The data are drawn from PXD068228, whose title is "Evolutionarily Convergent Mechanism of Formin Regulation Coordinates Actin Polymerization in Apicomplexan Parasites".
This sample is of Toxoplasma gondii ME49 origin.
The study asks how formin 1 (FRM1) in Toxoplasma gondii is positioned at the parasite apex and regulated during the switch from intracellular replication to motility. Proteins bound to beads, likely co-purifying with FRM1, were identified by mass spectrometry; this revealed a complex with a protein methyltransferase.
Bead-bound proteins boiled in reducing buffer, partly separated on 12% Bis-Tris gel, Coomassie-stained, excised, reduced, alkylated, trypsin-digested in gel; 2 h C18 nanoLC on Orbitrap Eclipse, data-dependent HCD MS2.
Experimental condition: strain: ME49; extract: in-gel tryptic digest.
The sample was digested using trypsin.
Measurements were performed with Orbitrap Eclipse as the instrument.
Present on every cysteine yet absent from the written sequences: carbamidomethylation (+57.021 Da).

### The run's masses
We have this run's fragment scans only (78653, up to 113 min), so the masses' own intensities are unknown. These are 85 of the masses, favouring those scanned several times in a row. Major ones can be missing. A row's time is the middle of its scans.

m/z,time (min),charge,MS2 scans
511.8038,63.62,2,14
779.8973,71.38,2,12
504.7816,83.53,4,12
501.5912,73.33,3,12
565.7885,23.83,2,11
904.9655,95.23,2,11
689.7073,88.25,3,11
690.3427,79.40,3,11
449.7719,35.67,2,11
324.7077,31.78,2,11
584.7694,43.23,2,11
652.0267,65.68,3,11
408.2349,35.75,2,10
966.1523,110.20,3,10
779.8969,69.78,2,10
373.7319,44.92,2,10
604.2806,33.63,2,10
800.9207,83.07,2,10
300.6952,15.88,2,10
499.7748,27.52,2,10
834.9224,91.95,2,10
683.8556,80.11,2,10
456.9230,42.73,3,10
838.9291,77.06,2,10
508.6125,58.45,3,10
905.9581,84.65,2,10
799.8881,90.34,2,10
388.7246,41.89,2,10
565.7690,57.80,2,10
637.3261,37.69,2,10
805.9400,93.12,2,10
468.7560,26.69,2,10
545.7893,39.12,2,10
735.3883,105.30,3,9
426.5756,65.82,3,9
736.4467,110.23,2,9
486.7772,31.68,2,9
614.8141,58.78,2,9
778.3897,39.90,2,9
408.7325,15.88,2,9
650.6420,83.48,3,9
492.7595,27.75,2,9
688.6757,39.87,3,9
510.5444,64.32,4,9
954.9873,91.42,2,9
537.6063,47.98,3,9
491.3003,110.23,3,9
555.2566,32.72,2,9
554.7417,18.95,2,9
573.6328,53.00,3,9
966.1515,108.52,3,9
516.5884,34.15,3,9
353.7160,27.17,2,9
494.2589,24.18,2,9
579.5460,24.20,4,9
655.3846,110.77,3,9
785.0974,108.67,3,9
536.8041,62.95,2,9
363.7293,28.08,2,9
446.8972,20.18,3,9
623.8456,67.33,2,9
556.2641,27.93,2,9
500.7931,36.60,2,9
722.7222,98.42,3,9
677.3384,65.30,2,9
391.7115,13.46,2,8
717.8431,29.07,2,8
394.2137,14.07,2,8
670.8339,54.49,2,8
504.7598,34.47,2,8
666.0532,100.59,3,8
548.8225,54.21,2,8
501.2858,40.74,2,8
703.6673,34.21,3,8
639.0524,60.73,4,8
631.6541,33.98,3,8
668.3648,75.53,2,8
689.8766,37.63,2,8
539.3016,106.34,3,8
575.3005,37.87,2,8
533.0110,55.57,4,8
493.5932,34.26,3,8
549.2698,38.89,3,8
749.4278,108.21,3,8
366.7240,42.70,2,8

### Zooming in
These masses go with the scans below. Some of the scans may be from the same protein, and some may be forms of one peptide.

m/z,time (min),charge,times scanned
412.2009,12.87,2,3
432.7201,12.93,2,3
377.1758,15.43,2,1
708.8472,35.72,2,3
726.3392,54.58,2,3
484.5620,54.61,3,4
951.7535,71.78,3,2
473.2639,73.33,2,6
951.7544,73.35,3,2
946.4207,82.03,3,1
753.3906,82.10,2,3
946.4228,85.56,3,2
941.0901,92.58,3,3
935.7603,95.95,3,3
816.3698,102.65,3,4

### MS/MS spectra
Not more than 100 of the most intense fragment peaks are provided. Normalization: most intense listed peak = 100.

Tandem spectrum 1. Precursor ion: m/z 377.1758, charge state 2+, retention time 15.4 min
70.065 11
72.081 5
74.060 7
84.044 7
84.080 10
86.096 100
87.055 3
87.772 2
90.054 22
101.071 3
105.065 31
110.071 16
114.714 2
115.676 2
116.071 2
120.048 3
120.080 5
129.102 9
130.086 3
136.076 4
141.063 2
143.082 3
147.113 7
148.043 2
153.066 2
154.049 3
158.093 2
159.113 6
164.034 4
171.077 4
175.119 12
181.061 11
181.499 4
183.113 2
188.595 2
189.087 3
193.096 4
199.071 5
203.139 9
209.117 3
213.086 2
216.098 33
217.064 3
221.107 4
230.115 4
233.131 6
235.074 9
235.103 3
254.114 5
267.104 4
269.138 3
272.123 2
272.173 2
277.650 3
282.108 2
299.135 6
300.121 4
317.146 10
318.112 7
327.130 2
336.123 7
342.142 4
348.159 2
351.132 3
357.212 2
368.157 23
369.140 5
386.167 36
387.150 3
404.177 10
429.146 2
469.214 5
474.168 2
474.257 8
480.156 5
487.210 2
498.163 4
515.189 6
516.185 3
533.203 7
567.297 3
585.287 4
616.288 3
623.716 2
Proposed peptide: SQTSM[Oxidation]LA
Estimated probability: 99%
Protein: Glideosome-associated protein with multiple-membrane spans GAPM3 (TGME49_271970, S8G9V3)
Assignments:
ion	m/z
imm L/I	86.10
b4-H2O	386.17
b2	216.10
y1	90.05
b4	404.18
b3	317.15
int. SM[Oxidation]	235.07
y2	203.14
y5-CH4SO	474.26
int. TSM[Oxidation]-H2O	318.11
int. TSM[Oxidation]	336.12
b5-H2O	533.20
imm T	74.06
imm Q-NH3	84.04
b3-H2O	299.14
b2-NH3	199.07
int. TS-H2O	171.08
int. QT	230.12
b3-NH3	300.12
int. SM[Oxidation]-H2O	217.06
imm Q	101.07
b4-NH3	387.15
int. TS	189.09
int. SM[Oxidation]L	348.16

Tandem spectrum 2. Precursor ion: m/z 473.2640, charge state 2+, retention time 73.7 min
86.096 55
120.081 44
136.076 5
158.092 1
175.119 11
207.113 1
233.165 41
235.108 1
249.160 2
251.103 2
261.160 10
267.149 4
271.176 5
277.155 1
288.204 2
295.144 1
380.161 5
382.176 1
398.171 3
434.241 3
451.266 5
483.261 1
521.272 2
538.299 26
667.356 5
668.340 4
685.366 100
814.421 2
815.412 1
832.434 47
Proposed peptide: IFFSYIR
Estimated probability: 99%
Protein: Glideosome-associated protein with multiple-membrane spans GAPM3 (TGME49_271970, S8G9V3)
Assignments:
ion	m/z
y5	685.37
imm L/I	86.10
y6	832.43
imm F	120.08
a2	233.17
y4	538.30
y1	175.12
b2	261.16
y2-NH3	271.18
y5-H2O	667.36
int. FSY-H2O	380.16
y3	451.27
imm Y	136.08
int. FF-CO	267.15
y5-NH3	668.34
y3-NH3	434.24
int. FSY	398.17
int. YI-CO	249.16
y2	288.20
int. SY	251.10
y4-NH3	521.27
y6-H2O	814.42
int. FS	235.11
int. FF	295.14
y1-NH3	158.09
y6-NH3	815.41
int. FS-CO	207.11
int. FFS	382.18
int. YI	277.16

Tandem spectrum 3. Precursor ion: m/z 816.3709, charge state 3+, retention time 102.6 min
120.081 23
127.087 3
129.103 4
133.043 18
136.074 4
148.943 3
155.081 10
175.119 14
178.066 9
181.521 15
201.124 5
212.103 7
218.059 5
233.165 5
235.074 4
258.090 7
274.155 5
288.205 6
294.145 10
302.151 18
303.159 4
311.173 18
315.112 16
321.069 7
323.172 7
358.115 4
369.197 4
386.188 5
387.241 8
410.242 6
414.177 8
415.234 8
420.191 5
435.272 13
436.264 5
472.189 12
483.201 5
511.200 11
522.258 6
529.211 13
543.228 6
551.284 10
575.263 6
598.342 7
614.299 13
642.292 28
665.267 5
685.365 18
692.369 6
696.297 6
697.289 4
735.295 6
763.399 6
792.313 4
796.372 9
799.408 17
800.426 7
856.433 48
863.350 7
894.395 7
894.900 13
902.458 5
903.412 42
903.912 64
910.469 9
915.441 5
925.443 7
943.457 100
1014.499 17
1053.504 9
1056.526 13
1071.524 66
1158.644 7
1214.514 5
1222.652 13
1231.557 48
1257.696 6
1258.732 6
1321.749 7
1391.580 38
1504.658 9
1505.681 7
Proposed peptide: GPCVDLPGFLCCGASGNSYFLR
Estimated probability: 99%
Protein: Glideosome-associated protein with multiple-membrane spans GAPM3 (TGME49_271970, S8G9V3)
Assignments:
ion	m/z
y8	943.46
y10	1071.52
y16++ isotope	903.91
y11	1231.56
y7	856.43
y16++	903.41
y12	1391.58
b6	642.29
imm F	120.08
int. PGF	302.15
y5	685.37
imm C(cam)	133.04
y9	1014.50
y6	799.41
b3	315.11
y1	175.12
y3	435.27
y16-NH3++	894.90
a6	614.30
b10	1056.53
b5	529.21
int. PCVD	472.19
b5-H2O	511.20
b2	155.08
b14	1504.66
y10-H2O	1053.50
b8	796.37
int. LPGF	415.23
b4	414.18
y8-H2O	925.44
y16-H2O++	894.40
int. CC	321.07
y4	598.34
int. PC	258.09
y2	288.21
int. PGFLCC	735.30
y12++	696.30
int. PGFLC	575.26
y11-NH3	1214.51
a4	386.19
int. CG	218.06
imm Y	136.07
a2	127.09
Likely also present: NPVVAQLFAGIVM[Oxidation]EK, 2+, precursor 816.45. Ions: b2 212.10, b3 311.17, b4 410.24, y4 522.26, y6 692.37, y7 763.40, y8 910.47, y11 1222.65

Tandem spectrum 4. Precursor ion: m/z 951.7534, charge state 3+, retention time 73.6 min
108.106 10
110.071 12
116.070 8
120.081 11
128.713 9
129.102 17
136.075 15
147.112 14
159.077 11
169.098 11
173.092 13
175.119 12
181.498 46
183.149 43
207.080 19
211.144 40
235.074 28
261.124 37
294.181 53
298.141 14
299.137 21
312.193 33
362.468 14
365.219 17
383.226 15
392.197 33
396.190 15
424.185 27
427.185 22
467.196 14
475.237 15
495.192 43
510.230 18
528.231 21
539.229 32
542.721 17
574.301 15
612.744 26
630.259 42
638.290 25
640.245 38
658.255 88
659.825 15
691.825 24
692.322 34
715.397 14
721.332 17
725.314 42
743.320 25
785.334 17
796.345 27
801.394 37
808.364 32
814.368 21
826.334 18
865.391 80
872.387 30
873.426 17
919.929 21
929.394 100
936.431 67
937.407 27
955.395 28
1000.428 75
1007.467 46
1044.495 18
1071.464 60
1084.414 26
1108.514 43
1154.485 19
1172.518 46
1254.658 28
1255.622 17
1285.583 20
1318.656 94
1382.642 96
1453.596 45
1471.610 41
Proposed peptide: M[Oxidation]SPYYPAEETGASAPLTAAGSMVM[Dioxidation]GGMK
Estimated probability: 45%
Other candidates: M[Oxidation]SPYYPAEETGASAPLTAAGSM[Dioxidation]VMGGMK, 25%; M[Oxidation]SPYYPAEETGASAPLTAAGSMVMGGM[Dioxidation]K, 15%
Protein: Glideosome-associated protein with multiple-membrane spans GAPM3 (TGME49_271970, S8G9V3)
Assignments, taking the likeliest candidate:
ion	m/z
y9	929.39
y14	1382.64
b5	658.26
y10	1000.43
y11	1071.46
int. PLT-H2O	294.18
y12	1172.52
b14-H2O	1453.60
b4	495.19
a5	630.26
b14	1471.61
b5-H2O	640.25
y2-NH3	261.12
y14++ isotope	692.32
int. PLT	312.19
y4	392.20
b2	235.07
b8	955.40
int. PYY	424.19
b9	1084.41
y14++	691.83
int. PAEE	427.19
int. PAEET	528.23
y13	1285.58
a2	207.08
y12-H2O	1154.49
b7	826.33
y7	785.33
y1-H2O	129.10
imm Y	136.08
int. PAE	298.14
a4	467.20
y1	147.11

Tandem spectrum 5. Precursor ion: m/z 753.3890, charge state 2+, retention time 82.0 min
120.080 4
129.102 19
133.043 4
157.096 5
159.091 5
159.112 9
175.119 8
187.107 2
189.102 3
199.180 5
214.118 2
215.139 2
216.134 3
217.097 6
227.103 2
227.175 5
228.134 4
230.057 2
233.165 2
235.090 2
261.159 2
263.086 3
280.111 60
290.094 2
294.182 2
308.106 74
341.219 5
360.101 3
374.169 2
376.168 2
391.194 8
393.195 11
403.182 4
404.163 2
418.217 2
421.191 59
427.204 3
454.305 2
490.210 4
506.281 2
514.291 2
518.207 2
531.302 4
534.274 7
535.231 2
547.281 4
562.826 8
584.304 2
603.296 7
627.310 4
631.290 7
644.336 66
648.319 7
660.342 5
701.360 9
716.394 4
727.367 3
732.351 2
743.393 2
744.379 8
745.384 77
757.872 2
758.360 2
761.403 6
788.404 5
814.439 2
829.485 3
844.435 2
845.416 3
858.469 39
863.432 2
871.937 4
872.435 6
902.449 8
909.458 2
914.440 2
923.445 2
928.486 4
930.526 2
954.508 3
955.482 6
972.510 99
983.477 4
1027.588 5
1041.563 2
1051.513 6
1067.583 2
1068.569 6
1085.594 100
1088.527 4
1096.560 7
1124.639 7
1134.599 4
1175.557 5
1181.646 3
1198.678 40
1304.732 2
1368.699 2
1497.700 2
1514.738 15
Proposed peptide: CFILNITPGVSER
Estimated probability: 90%
Protein: RRM domain-containing protein (TGME49_230160, S8GKG7)
Assignments:
ion	m/z
y10	1085.59
y9	972.51
y7	745.38
b2	308.11
y6	644.34
a2	280.11
b3	421.19
y11	1198.68
y8	858.47
int. GV-CO	129.10
a3	393.20
int. VS-CO	159.11
y3	391.19
y1	175.12
b5	648.32
b4	534.27
b5-NH3	631.29
y10-NH3	1068.57
y9-NH3	955.48
b6	761.40
int. IL	227.18
int. ILN	341.22
int. IL-CO	199.18
int. GV	157.10
y6-NH3	627.31
y5	547.28
int. LN	228.13
b3-H2O	403.18
a1	133.04
imm F	120.08
y7-H2O	727.37
b7-NH3	845.42
y9-H2O	954.51
y11-NH3	1181.65
int. FI-CO	233.17
a4	506.28
int. VS	187.11
int. FI	261.16
b7-H2O	844.44
b6-H2O	743.39
y10-H2O	1067.58
int. ILNI	454.31
int. IT	215.14
y3-NH3	374.17
b2-H2O	290.09

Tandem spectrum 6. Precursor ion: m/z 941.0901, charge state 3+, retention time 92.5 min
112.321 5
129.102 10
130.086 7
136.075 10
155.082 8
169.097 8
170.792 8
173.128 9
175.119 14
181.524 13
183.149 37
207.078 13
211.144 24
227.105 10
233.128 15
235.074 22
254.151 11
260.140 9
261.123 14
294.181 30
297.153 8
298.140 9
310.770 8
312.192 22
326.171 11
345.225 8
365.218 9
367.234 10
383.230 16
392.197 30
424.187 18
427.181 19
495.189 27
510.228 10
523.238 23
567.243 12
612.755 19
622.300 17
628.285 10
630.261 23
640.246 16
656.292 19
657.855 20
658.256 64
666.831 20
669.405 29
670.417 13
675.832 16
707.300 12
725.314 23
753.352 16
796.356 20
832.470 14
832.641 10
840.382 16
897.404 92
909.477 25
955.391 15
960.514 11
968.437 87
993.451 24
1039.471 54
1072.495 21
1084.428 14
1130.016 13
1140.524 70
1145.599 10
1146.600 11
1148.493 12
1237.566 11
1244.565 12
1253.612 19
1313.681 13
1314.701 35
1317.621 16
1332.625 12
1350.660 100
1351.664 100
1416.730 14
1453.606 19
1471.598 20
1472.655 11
Proposed peptide: M[Oxidation]SPYYPAEETGASAPLTAAGSMVMGGMK
Estimated probability: 99%
Protein: Glideosome-associated protein with multiple-membrane spans GAPM3 (TGME49_271970, S8G9V3)
Assignments:
ion	m/z
y14 isotope	1351.66
y14	1350.66
y9	897.40
y10	968.44
y12	1140.52
b5	658.26
y11	1039.47
int. PL-CO	183.15
int. PLT-H2O	294.18
y4	392.20
b4	495.19
int. PL	211.14
y5	523.24
a5	630.26
b2	235.07
int. PLT	312.19
y14-H2O++	666.83
b14	1471.60
b14-H2O	1453.61
int. PAEE	427.18
y13	1253.61
int. PYY	424.19
y6	622.30
y7	753.35
y8	840.38
y14++	675.83
int. APLT	383.23
b5-H2O	640.25
b8	955.39
b9	1084.43
y2-NH3	261.12
a2	207.08
y14-H2O	1332.63
imm Y	136.08
y1-H2O	129.10
int. PAE	298.14
int. PA	169.10
y1-NH3	130.09

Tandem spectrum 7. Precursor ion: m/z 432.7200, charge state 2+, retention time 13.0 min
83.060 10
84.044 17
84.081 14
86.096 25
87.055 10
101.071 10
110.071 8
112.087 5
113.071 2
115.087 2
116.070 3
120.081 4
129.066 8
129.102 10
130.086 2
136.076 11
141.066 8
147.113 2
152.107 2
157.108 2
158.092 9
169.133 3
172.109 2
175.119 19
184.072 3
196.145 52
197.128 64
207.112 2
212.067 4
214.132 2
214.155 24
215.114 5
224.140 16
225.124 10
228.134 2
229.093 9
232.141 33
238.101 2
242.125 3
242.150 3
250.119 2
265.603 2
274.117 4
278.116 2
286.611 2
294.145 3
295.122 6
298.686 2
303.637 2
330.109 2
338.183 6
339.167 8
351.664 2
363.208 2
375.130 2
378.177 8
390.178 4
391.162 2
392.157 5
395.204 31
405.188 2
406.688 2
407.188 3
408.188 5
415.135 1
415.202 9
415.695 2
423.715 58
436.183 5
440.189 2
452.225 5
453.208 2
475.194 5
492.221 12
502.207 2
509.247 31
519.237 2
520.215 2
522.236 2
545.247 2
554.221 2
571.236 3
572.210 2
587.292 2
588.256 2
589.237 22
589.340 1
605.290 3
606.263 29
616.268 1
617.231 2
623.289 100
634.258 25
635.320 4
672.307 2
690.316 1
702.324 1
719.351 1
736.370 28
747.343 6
Proposed peptide: QLNNYGR
Estimated probability: 99%
Protein: RRM domain-containing protein (TGME49_230160, S8GKG7)
Assignments:
ion	m/z
y5	623.29
precursor-H2O++	423.72
y2	232.14
y4	509.25
y3	395.20
y5-NH3	606.26
y6	736.37
imm L/I	86.10
a2	214.16
y1	175.12
imm Q-NH3	84.04
b2-H2O	224.14
y4-NH3	492.22
imm Y	136.08
b2-NH3	225.12
imm N	87.06
a1	101.07
int. NN	229.09
y1-NH3	158.09
y3-NH3	378.18
b3-NH3	339.17
b3-H2O	338.18
y2-NH3	215.11
int. NNY	392.16
imm R-NH3	112.09
b4-H2O	452.23
b2	242.15
y5-NH3++	303.64
b6-H2O	672.31
int. NY-CO	250.12
b4-NH3	453.21
int. NY	278.12
y2-H2O	214.13
int. LN	228.13
y1-H2O	157.11
y6-NH3	719.35
b6	690.32
b5-NH3	616.27

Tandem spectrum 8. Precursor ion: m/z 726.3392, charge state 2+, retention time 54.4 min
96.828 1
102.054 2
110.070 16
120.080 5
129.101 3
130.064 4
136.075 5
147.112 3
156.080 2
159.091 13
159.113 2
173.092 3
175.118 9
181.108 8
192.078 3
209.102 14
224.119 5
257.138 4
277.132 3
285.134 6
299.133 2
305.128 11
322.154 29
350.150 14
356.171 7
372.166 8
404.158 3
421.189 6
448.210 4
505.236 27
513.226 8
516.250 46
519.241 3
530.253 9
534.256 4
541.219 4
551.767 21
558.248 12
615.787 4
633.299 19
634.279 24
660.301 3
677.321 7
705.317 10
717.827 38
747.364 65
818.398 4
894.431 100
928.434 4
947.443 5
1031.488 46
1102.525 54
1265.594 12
Proposed peptide: WYAHFLEGGSER
Estimated probability: 99%
Protein: Glideosome-associated protein with multiple-membrane spans GAPM3 (TGME49_271970, S8G9V3)
Assignments:
ion	m/z
y8	894.43
y7	747.36
y10	1102.53
y9++	516.25
y9	1031.49
precursor-NH3++	717.83
a2	322.15
y5	505.24
y6	634.28
y10++	551.77
y11++	633.30
imm H	110.07
int. AH	209.10
b2	350.15
imm W	159.09
b4	558.25
y11	1265.59
b5	705.32
a4	530.25
y1	175.12
int. YAH	372.17
int. AH-CO	181.11
int. AHF	356.17
a5	677.32
b3	421.19
int. HF	285.13
imm F	120.08
b7	947.44
imm Y	136.08
int. HF-CO	257.14
b6	818.40
y4	448.21
imm E	102.05

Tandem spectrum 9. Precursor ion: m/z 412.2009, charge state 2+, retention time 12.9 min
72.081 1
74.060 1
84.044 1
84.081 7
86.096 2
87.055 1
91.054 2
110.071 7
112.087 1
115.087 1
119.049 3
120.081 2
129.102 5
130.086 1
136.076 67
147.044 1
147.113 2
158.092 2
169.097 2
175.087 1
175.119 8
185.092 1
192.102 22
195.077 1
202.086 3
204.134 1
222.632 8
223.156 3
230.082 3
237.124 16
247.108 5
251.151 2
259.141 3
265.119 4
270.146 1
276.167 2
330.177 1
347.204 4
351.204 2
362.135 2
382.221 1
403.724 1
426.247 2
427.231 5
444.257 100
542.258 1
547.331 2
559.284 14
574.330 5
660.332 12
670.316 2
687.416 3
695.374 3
Proposed peptide: YTDPATR
Estimated probability: 99%
Protein: RRM domain-containing protein (TGME49_230160, S8GKG7)
Assignments:
ion	m/z
y4	444.26
imm Y	136.08
a2	237.12
y5	559.28
y6	660.33
y1	175.12
y4++	222.63
y4-NH3	427.23
b2-H2O	247.11
b2	265.12
y3	347.20
y2-NH3	259.14
b3-H2O	362.14
y4-H2O	426.25
y2	276.17
int. PA	169.10
y1-NH3	158.09
imm R-NH3	112.09
imm T	74.06
int. PAT	270.15
y3-NH3	330.18
y5-NH3	542.26

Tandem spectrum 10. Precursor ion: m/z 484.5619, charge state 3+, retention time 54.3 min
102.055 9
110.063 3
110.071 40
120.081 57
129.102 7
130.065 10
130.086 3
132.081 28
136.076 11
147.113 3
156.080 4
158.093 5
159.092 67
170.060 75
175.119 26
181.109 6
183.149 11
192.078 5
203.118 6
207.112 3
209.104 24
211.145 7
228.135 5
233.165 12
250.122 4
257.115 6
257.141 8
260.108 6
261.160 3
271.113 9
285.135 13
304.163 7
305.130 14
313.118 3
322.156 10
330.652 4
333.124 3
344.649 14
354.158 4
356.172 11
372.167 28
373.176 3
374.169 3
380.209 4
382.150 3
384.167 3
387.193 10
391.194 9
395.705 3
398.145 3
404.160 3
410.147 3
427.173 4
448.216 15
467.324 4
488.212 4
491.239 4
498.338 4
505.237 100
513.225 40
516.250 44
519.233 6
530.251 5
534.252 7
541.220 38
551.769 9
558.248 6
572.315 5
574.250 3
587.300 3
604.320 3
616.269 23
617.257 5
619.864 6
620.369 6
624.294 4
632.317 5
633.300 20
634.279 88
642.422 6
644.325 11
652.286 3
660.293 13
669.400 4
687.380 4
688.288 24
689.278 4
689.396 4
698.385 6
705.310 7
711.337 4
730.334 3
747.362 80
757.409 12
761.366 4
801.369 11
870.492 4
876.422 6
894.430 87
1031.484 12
The same neutral mass as scan 8, at another charge and at about the same time. Shared peaks include scan 8's y5, y6, y7, y8, y9, y9++, y10++ and y11++.
Proposed peptide: WYAHFLEGGSER
Estimated probability: 99%
Protein: Glideosome-associated protein with multiple-membrane spans GAPM3 (TGME49_271970, S8G9V3)
Assignments:
ion	m/z
y5	505.24
y6	634.28
y8	894.43
y7	747.36
imm W	159.09
imm F	120.08
y9++	516.25
imm H	110.07
int. YAH	372.17
y1	175.12
int. AH	209.10
y6-H2O	616.27
y11++	633.30
y4	448.22
int. HF	285.14
int. FL-CO	233.17
y9	1031.48
int. AHF	356.17
imm Y	136.08
a2	322.16
y10++	551.77
y3	391.19
imm E	102.06
int. HF-CO	257.14
y2	304.16
b5	705.31
b4	558.25
int. AH-CO	181.11
int. YAHF	519.23
y8-H2O	876.42
y6-NH3	617.26
y1-NH3	158.09
a4	530.25
y5-NH3	488.21
y11-H2O++	624.29
y7-NH3	730.33
y3-NH3	374.17
int. FL	261.16

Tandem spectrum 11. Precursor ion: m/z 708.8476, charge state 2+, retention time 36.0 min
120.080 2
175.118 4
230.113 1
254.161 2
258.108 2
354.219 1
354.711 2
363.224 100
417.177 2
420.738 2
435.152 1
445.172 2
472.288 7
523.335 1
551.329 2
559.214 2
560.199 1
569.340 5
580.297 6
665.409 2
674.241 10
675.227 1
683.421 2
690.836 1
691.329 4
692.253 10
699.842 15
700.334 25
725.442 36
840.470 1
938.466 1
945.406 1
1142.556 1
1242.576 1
Proposed peptide: QEGFDDPRPSLR
Estimated probability: 90%
Protein: Glideosome-associated protein with multiple-membrane spans GAPM3 (TGME49_271970, S8G9V3)
Assignments:
ion	m/z
y6++	363.22
y6	725.44
precursor-NH3++	700.33
precursor-H2O++	699.84
b6-H2O	674.24
b6	692.25
y4	472.29
y10++	580.30
y1	175.12
y7++	420.74
y6-NH3++	354.71
int. PRPSL	551.33
b2	258.11
imm F	120.08
b4-NH3	445.17
int. PR	254.16
b5-H2O	559.21
y10-NH3	1142.56
int. GFDD	435.15
a2	230.11
b11	1242.58
b5-NH3	560.20
b6-NH3	675.23
b8	945.41
y7	840.47
y6-H2O++	354.22
y8-NH3	938.47

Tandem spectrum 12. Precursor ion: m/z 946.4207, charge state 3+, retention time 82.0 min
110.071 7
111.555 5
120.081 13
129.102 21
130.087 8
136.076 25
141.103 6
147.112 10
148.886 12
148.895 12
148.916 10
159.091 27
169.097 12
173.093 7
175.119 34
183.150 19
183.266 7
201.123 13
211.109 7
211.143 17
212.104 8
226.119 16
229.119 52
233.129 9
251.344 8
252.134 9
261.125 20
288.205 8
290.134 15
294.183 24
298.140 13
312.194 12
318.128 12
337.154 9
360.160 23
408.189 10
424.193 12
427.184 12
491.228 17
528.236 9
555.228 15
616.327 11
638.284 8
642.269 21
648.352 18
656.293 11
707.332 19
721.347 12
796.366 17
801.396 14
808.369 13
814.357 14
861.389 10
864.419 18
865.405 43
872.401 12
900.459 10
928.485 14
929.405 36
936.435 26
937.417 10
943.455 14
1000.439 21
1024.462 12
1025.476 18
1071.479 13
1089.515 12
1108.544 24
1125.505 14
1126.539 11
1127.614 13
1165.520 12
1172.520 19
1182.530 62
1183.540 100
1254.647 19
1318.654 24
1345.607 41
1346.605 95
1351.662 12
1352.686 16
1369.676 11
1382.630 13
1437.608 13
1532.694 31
Proposed peptide: MSPYYPAEETGASAPLTAAGSMVM[Oxidation]GGM[Oxidation]K
Estimated probability: 85%
Protein: Glideosome-associated protein with multiple-membrane spans GAPM3 (TGME49_271970, S8G9V3)
Assignments:
ion	m/z
y9	929.41
y10-CH4SO	936.44
imm Y	136.08
y14-CH4SO	1318.65
b5	642.27
y1-H2O	129.10
y10	1000.44
y12	1172.52
y5	555.23
y14	1382.63
b14-H2O	1437.61
y11	1071.48
y7-CH4SO	721.35
y23-H2O++	1089.52
y4	408.19
y1	147.11
y1-NH3	130.09
Likely also present: VEMWYGTCTDLSCIR, 2+, precursor 945.91. Ions: y1 175.12, b2 229.12, y2 288.21, b3 360.16, y5 648.35, y8 1024.46, y9 1125.51, y10 1182.53

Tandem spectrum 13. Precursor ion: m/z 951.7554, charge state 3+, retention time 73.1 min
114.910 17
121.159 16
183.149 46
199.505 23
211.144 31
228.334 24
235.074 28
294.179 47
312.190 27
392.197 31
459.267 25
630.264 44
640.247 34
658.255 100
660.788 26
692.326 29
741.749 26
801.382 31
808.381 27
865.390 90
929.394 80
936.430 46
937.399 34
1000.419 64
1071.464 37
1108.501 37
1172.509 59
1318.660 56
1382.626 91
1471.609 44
Proposed peptide: M[Oxidation]SPYYPAEETGASAPLTAAGSMVM[Dioxidation]GGMK
Estimated probability: 20%
Other candidates: M[Oxidation]SPYYPAEETGASAPLTAAGSM[Dioxidation]VMGGMK, 20%
Protein: Glideosome-associated protein with multiple-membrane spans GAPM3 (TGME49_271970, S8G9V3), if the peptide is right
Assignments, taking the likeliest candidate:
ion	m/z
b5	658.26
y9	929.39
y10	1000.42
y12	1172.51
int. PLT-H2O	294.18
int. PL-CO	183.15
a5	630.26
b14	1471.61
y11	1071.46
b5-H2O	640.25
y4	392.20
int. PL	211.14
b2	235.07
int. PLT	312.19

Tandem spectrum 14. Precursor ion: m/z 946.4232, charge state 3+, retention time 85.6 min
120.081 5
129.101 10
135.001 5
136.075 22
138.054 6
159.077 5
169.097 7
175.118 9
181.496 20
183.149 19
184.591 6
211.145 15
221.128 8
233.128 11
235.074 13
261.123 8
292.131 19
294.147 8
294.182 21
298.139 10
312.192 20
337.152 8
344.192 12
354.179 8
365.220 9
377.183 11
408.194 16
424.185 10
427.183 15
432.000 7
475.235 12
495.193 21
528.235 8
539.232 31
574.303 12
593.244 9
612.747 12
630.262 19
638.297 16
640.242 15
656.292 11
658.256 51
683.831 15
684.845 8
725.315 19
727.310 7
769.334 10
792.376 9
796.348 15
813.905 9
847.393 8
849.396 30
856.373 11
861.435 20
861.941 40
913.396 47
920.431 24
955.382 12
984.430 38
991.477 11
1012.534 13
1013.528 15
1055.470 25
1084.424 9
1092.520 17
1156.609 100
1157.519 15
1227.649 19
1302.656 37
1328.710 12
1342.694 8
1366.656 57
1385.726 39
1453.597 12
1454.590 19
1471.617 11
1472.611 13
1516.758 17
Compared with scan 6, the neutral mass is about 16.00 Da heavier. Shared peaks include scan 6's b2, b4, b5, b8, b9 and b14. Moved by the same mass: that scan's y4 to 408.19, y5 to 539.23, y6 to 638.30, y7 to 769.33, y8 to 856.37.
Proposed peptide: M[Oxidation]SPYYPAEETGASAPLTAAGSMVMGGM[Oxidation]K
Estimated probability: 98%
Protein: Glideosome-associated protein with multiple-membrane spans GAPM3 (TGME49_271970, S8G9V3)
Assignments:
ion	m/z
y14	1366.66
b5	658.26
y9	913.40
y10	984.43
y14-CH4SO	1302.66
y5	539.23
y9-CH4SO	849.40
y11	1055.47
y10-CH4SO	920.43
imm Y	136.08
int. PLT-H2O	294.18
b4	495.19
int. PLT	312.19
a5	630.26
b14-H2O isotope	1454.59
y12-CH4SO	1092.52
y4	408.19
y6	638.30
b5-H2O	640.24
y14++	683.83
int. PAEE	427.18
b2	235.07
b14 isotope	1472.61
y4-CH4SO	344.19
y6-CH4SO	574.30
b8	955.38
b14-H2O	1453.60
y5-CH4SO	475.24
b14	1471.62
y11-CH4SO	991.48
y8	856.37
int. PAE	298.14
int. PYY	424.19
y7	769.33
y1-H2O	129.10
b9	1084.42
y8-CH4SO	792.38
y11++	528.24
y2	294.15

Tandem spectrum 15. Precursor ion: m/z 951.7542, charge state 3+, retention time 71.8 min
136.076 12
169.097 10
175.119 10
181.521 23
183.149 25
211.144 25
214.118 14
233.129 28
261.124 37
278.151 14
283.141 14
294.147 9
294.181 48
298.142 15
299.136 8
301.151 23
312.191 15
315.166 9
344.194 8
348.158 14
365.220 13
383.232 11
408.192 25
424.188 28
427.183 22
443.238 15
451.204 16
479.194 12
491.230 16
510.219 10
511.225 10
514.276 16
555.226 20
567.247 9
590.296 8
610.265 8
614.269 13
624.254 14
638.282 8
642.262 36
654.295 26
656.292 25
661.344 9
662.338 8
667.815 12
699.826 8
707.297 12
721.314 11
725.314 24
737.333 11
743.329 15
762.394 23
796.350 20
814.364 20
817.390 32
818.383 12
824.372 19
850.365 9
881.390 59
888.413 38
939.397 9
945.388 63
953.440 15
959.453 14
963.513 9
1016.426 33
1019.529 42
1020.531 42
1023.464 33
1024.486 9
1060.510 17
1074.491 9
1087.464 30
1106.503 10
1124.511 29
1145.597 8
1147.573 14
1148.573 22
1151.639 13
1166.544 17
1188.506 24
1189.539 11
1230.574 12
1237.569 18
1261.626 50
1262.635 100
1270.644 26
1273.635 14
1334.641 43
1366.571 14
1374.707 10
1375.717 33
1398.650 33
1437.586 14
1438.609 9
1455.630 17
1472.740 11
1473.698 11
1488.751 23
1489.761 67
Proposed peptide: MSPYYPAEETGASAPLTAAGSM[Oxidation]VMGGM[Dioxidation]K
Estimated probability: 35%
Protein: Glideosome-associated protein with multiple-membrane spans GAPM3 (TGME49_271970, S8G9V3), if the peptide is right
Assignments:
ion	m/z
y9	945.39
y9-CH4SO	881.39
int. PLT-H2O	294.18
b5	642.26
y14	1398.65
y11-CH4SO	1023.46
y10	1016.43
y11	1087.46
y12-CH4SO	1124.51
y4	424.19
y6	654.30
y12	1188.51
int. TAAG	301.15
int. PAEE	427.18
y5	555.23
y8-CH4SO	824.37
b14	1455.63
a4	451.20
int. PAE	298.14
int. PLT	312.19
b13-H2O	1366.57
int. SPY	348.16
b5-H2O	624.25
a5	614.27
imm Y	136.08
b4	479.19
int. APLT	383.23
y7-CH4SO	737.33
b6-H2O	721.31
int. SPYY	511.23
y23++	1106.50
b8	939.40
y14++	699.83

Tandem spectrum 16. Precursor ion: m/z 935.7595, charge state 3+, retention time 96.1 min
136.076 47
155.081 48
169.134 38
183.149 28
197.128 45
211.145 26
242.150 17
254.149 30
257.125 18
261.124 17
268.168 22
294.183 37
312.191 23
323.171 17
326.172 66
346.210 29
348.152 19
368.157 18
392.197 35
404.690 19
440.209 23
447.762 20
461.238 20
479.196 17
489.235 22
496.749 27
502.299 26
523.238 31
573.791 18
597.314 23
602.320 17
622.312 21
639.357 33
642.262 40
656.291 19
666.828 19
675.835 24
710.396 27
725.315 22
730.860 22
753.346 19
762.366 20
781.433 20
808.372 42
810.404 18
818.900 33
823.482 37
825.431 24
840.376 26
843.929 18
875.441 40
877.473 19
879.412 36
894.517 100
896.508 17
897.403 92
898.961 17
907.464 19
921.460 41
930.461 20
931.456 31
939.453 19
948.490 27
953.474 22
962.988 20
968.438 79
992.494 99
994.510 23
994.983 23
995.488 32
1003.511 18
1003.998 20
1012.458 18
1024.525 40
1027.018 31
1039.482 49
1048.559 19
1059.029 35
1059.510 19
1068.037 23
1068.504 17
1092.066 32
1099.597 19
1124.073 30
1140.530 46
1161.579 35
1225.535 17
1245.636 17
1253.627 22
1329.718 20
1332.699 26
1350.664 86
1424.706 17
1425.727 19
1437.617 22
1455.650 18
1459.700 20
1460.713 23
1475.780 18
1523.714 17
Against scan 6, this peptide measures about 15.99 Da lighter. The peaks in common include scan 6's y8, y9, y10, y11, y12, y13, y14 and y14++. Shifted by that mass: that scan's b4 to 479.20, b5 to 642.26.
Proposed peptide: MSPYYPAEETGASAPLTAAGSMVMGGMK
Estimated probability: 99%
Protein: Glideosome-associated protein with multiple-membrane spans GAPM3 (TGME49_271970, S8G9V3)
Assignments:
ion	m/z
y9	897.40
y14	1350.66
y10	968.44
y11	1039.48
imm Y	136.08
y12	1140.53
b5	642.26
int. PLT-H2O	294.18
y4	392.20
y18++	818.90
y5	523.24
y8	840.38
y14++	675.84
int. PLT	312.19
y13	1253.63
b14-H2O	1437.62
y6	622.31
y14-H2O++	666.83
y7	753.35
b4	479.20
y2-NH3	261.12

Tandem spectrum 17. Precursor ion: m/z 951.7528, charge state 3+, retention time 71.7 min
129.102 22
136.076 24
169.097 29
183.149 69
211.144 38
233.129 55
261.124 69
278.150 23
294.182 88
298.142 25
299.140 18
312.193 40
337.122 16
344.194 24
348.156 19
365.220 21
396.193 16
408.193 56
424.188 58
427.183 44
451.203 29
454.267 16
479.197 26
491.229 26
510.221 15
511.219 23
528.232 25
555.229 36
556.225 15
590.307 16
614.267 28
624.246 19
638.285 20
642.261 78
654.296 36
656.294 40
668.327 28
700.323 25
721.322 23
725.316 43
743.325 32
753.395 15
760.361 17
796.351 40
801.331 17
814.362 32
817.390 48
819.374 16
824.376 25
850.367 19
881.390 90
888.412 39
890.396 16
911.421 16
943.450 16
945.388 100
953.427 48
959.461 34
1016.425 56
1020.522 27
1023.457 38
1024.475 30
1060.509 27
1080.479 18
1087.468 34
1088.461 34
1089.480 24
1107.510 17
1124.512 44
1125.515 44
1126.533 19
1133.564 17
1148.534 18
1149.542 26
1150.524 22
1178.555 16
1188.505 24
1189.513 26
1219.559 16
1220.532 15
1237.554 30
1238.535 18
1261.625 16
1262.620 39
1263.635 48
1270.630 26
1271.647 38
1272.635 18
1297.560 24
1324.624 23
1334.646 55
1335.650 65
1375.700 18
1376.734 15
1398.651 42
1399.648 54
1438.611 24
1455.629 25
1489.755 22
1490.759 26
Proposed peptide: MSPYYPAEETGASAPLTAAGSM[Oxidation]VMGGM[Dioxidation]K
Estimated probability: 35%
Protein: Glideosome-associated protein with multiple-membrane spans GAPM3 (TGME49_271970, S8G9V3), if the peptide is right
Assignments:
ion	m/z
y9	945.39
y9-CH4SO	881.39
b5	642.26
y14-CH4SO isotope	1335.65
y4	424.19
y10	1016.43
y14-CH4SO	1334.65
y14 isotope	1399.65
y12-CH4SO isotope	1125.52
y12-CH4SO	1124.51
y14	1398.65
y11-CH4SO	1023.46
y6	654.30
y5	555.23
y11 isotope	1088.46
y11	1087.47
a4	451.20
a5	614.27
y12 isotope	1189.51
b4	479.20
b14	1455.63
imm Y	136.08
y12	1188.51
b12	1297.56
y1-H2O	129.10
b5-H2O	624.25
y7	801.33

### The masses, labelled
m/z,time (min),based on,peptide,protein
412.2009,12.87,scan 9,YTDPATR,RRM domain-containing protein (S8GKG7)
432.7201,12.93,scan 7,QLNNYGR,RRM domain-containing protein (S8GKG7)
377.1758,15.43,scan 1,SQTSM[Oxidation]LA,Glideosome-associated protein with multiple-membrane spans GAPM3 (S8G9V3)
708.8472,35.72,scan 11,QEGFDDPRPSLR,Glideosome-associated protein with multiple-membrane spans GAPM3 (S8G9V3)
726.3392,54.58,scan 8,WYAHFLEGGSER,Glideosome-associated protein with multiple-membrane spans GAPM3 (S8G9V3)
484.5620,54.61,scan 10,WYAHFLEGGSER,Glideosome-associated protein with multiple-membrane spans GAPM3 (S8G9V3)
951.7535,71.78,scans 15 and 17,MSPYYPAEETGASAPLTAAGSM[Oxidation]VMGGM[Dioxidation]K (only a guess),"Glideosome-associated protein with multiple-membrane spans GAPM3 (S8G9V3), if the peptide is right"
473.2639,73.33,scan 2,IFFSYIR,Glideosome-associated protein with multiple-membrane spans GAPM3 (S8G9V3)
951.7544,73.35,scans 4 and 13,M[Oxidation]SPYYPAEETGASAPLTAAGSMVM[Dioxidation]GGMK (site uncertain),Glideosome-associated protein with multiple-membrane spans GAPM3 (S8G9V3)
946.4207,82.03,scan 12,MSPYYPAEETGASAPLTAAGSMVM[Oxidation]GGM[Oxidation]K,Glideosome-associated protein with multiple-membrane spans GAPM3 (S8G9V3)
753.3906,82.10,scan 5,CFILNITPGVSER,RRM domain-containing protein (S8GKG7)
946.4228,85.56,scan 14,M[Oxidation]SPYYPAEETGASAPLTAAGSMVMGGM[Oxidation]K,Glideosome-associated protein with multiple-membrane spans GAPM3 (S8G9V3)
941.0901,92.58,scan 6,M[Oxidation]SPYYPAEETGASAPLTAAGSMVMGGMK,Glideosome-associated protein with multiple-membrane spans GAPM3 (S8G9V3)
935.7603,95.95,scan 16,MSPYYPAEETGASAPLTAAGSMVMGGMK,Glideosome-associated protein with multiple-membrane spans GAPM3 (S8G9V3)
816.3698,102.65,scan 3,GPCVDLPGFLCCGASGNSYFLR,Glideosome-associated protein with multiple-membrane spans GAPM3 (S8G9V3)

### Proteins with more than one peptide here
- Scans 1, 2, 3, 4, 6, 8, 10, 11, 12, 14 and 16: 6 peptides of Glideosome-associated protein with multiple-membrane spans GAPM3 (TGME49_271970, S8G9V3). These scans cover residues 7-40, 154-172 and 276-310 of its 310 residues. Scans 13, 15 and 17 may belong here too.
- Scans 5, 7 and 9: 3 peptides of RRM domain-containing protein (TGME49_230160, S8GKG7). These scans cover residues 16-35 and 40-46 of its 142 residues.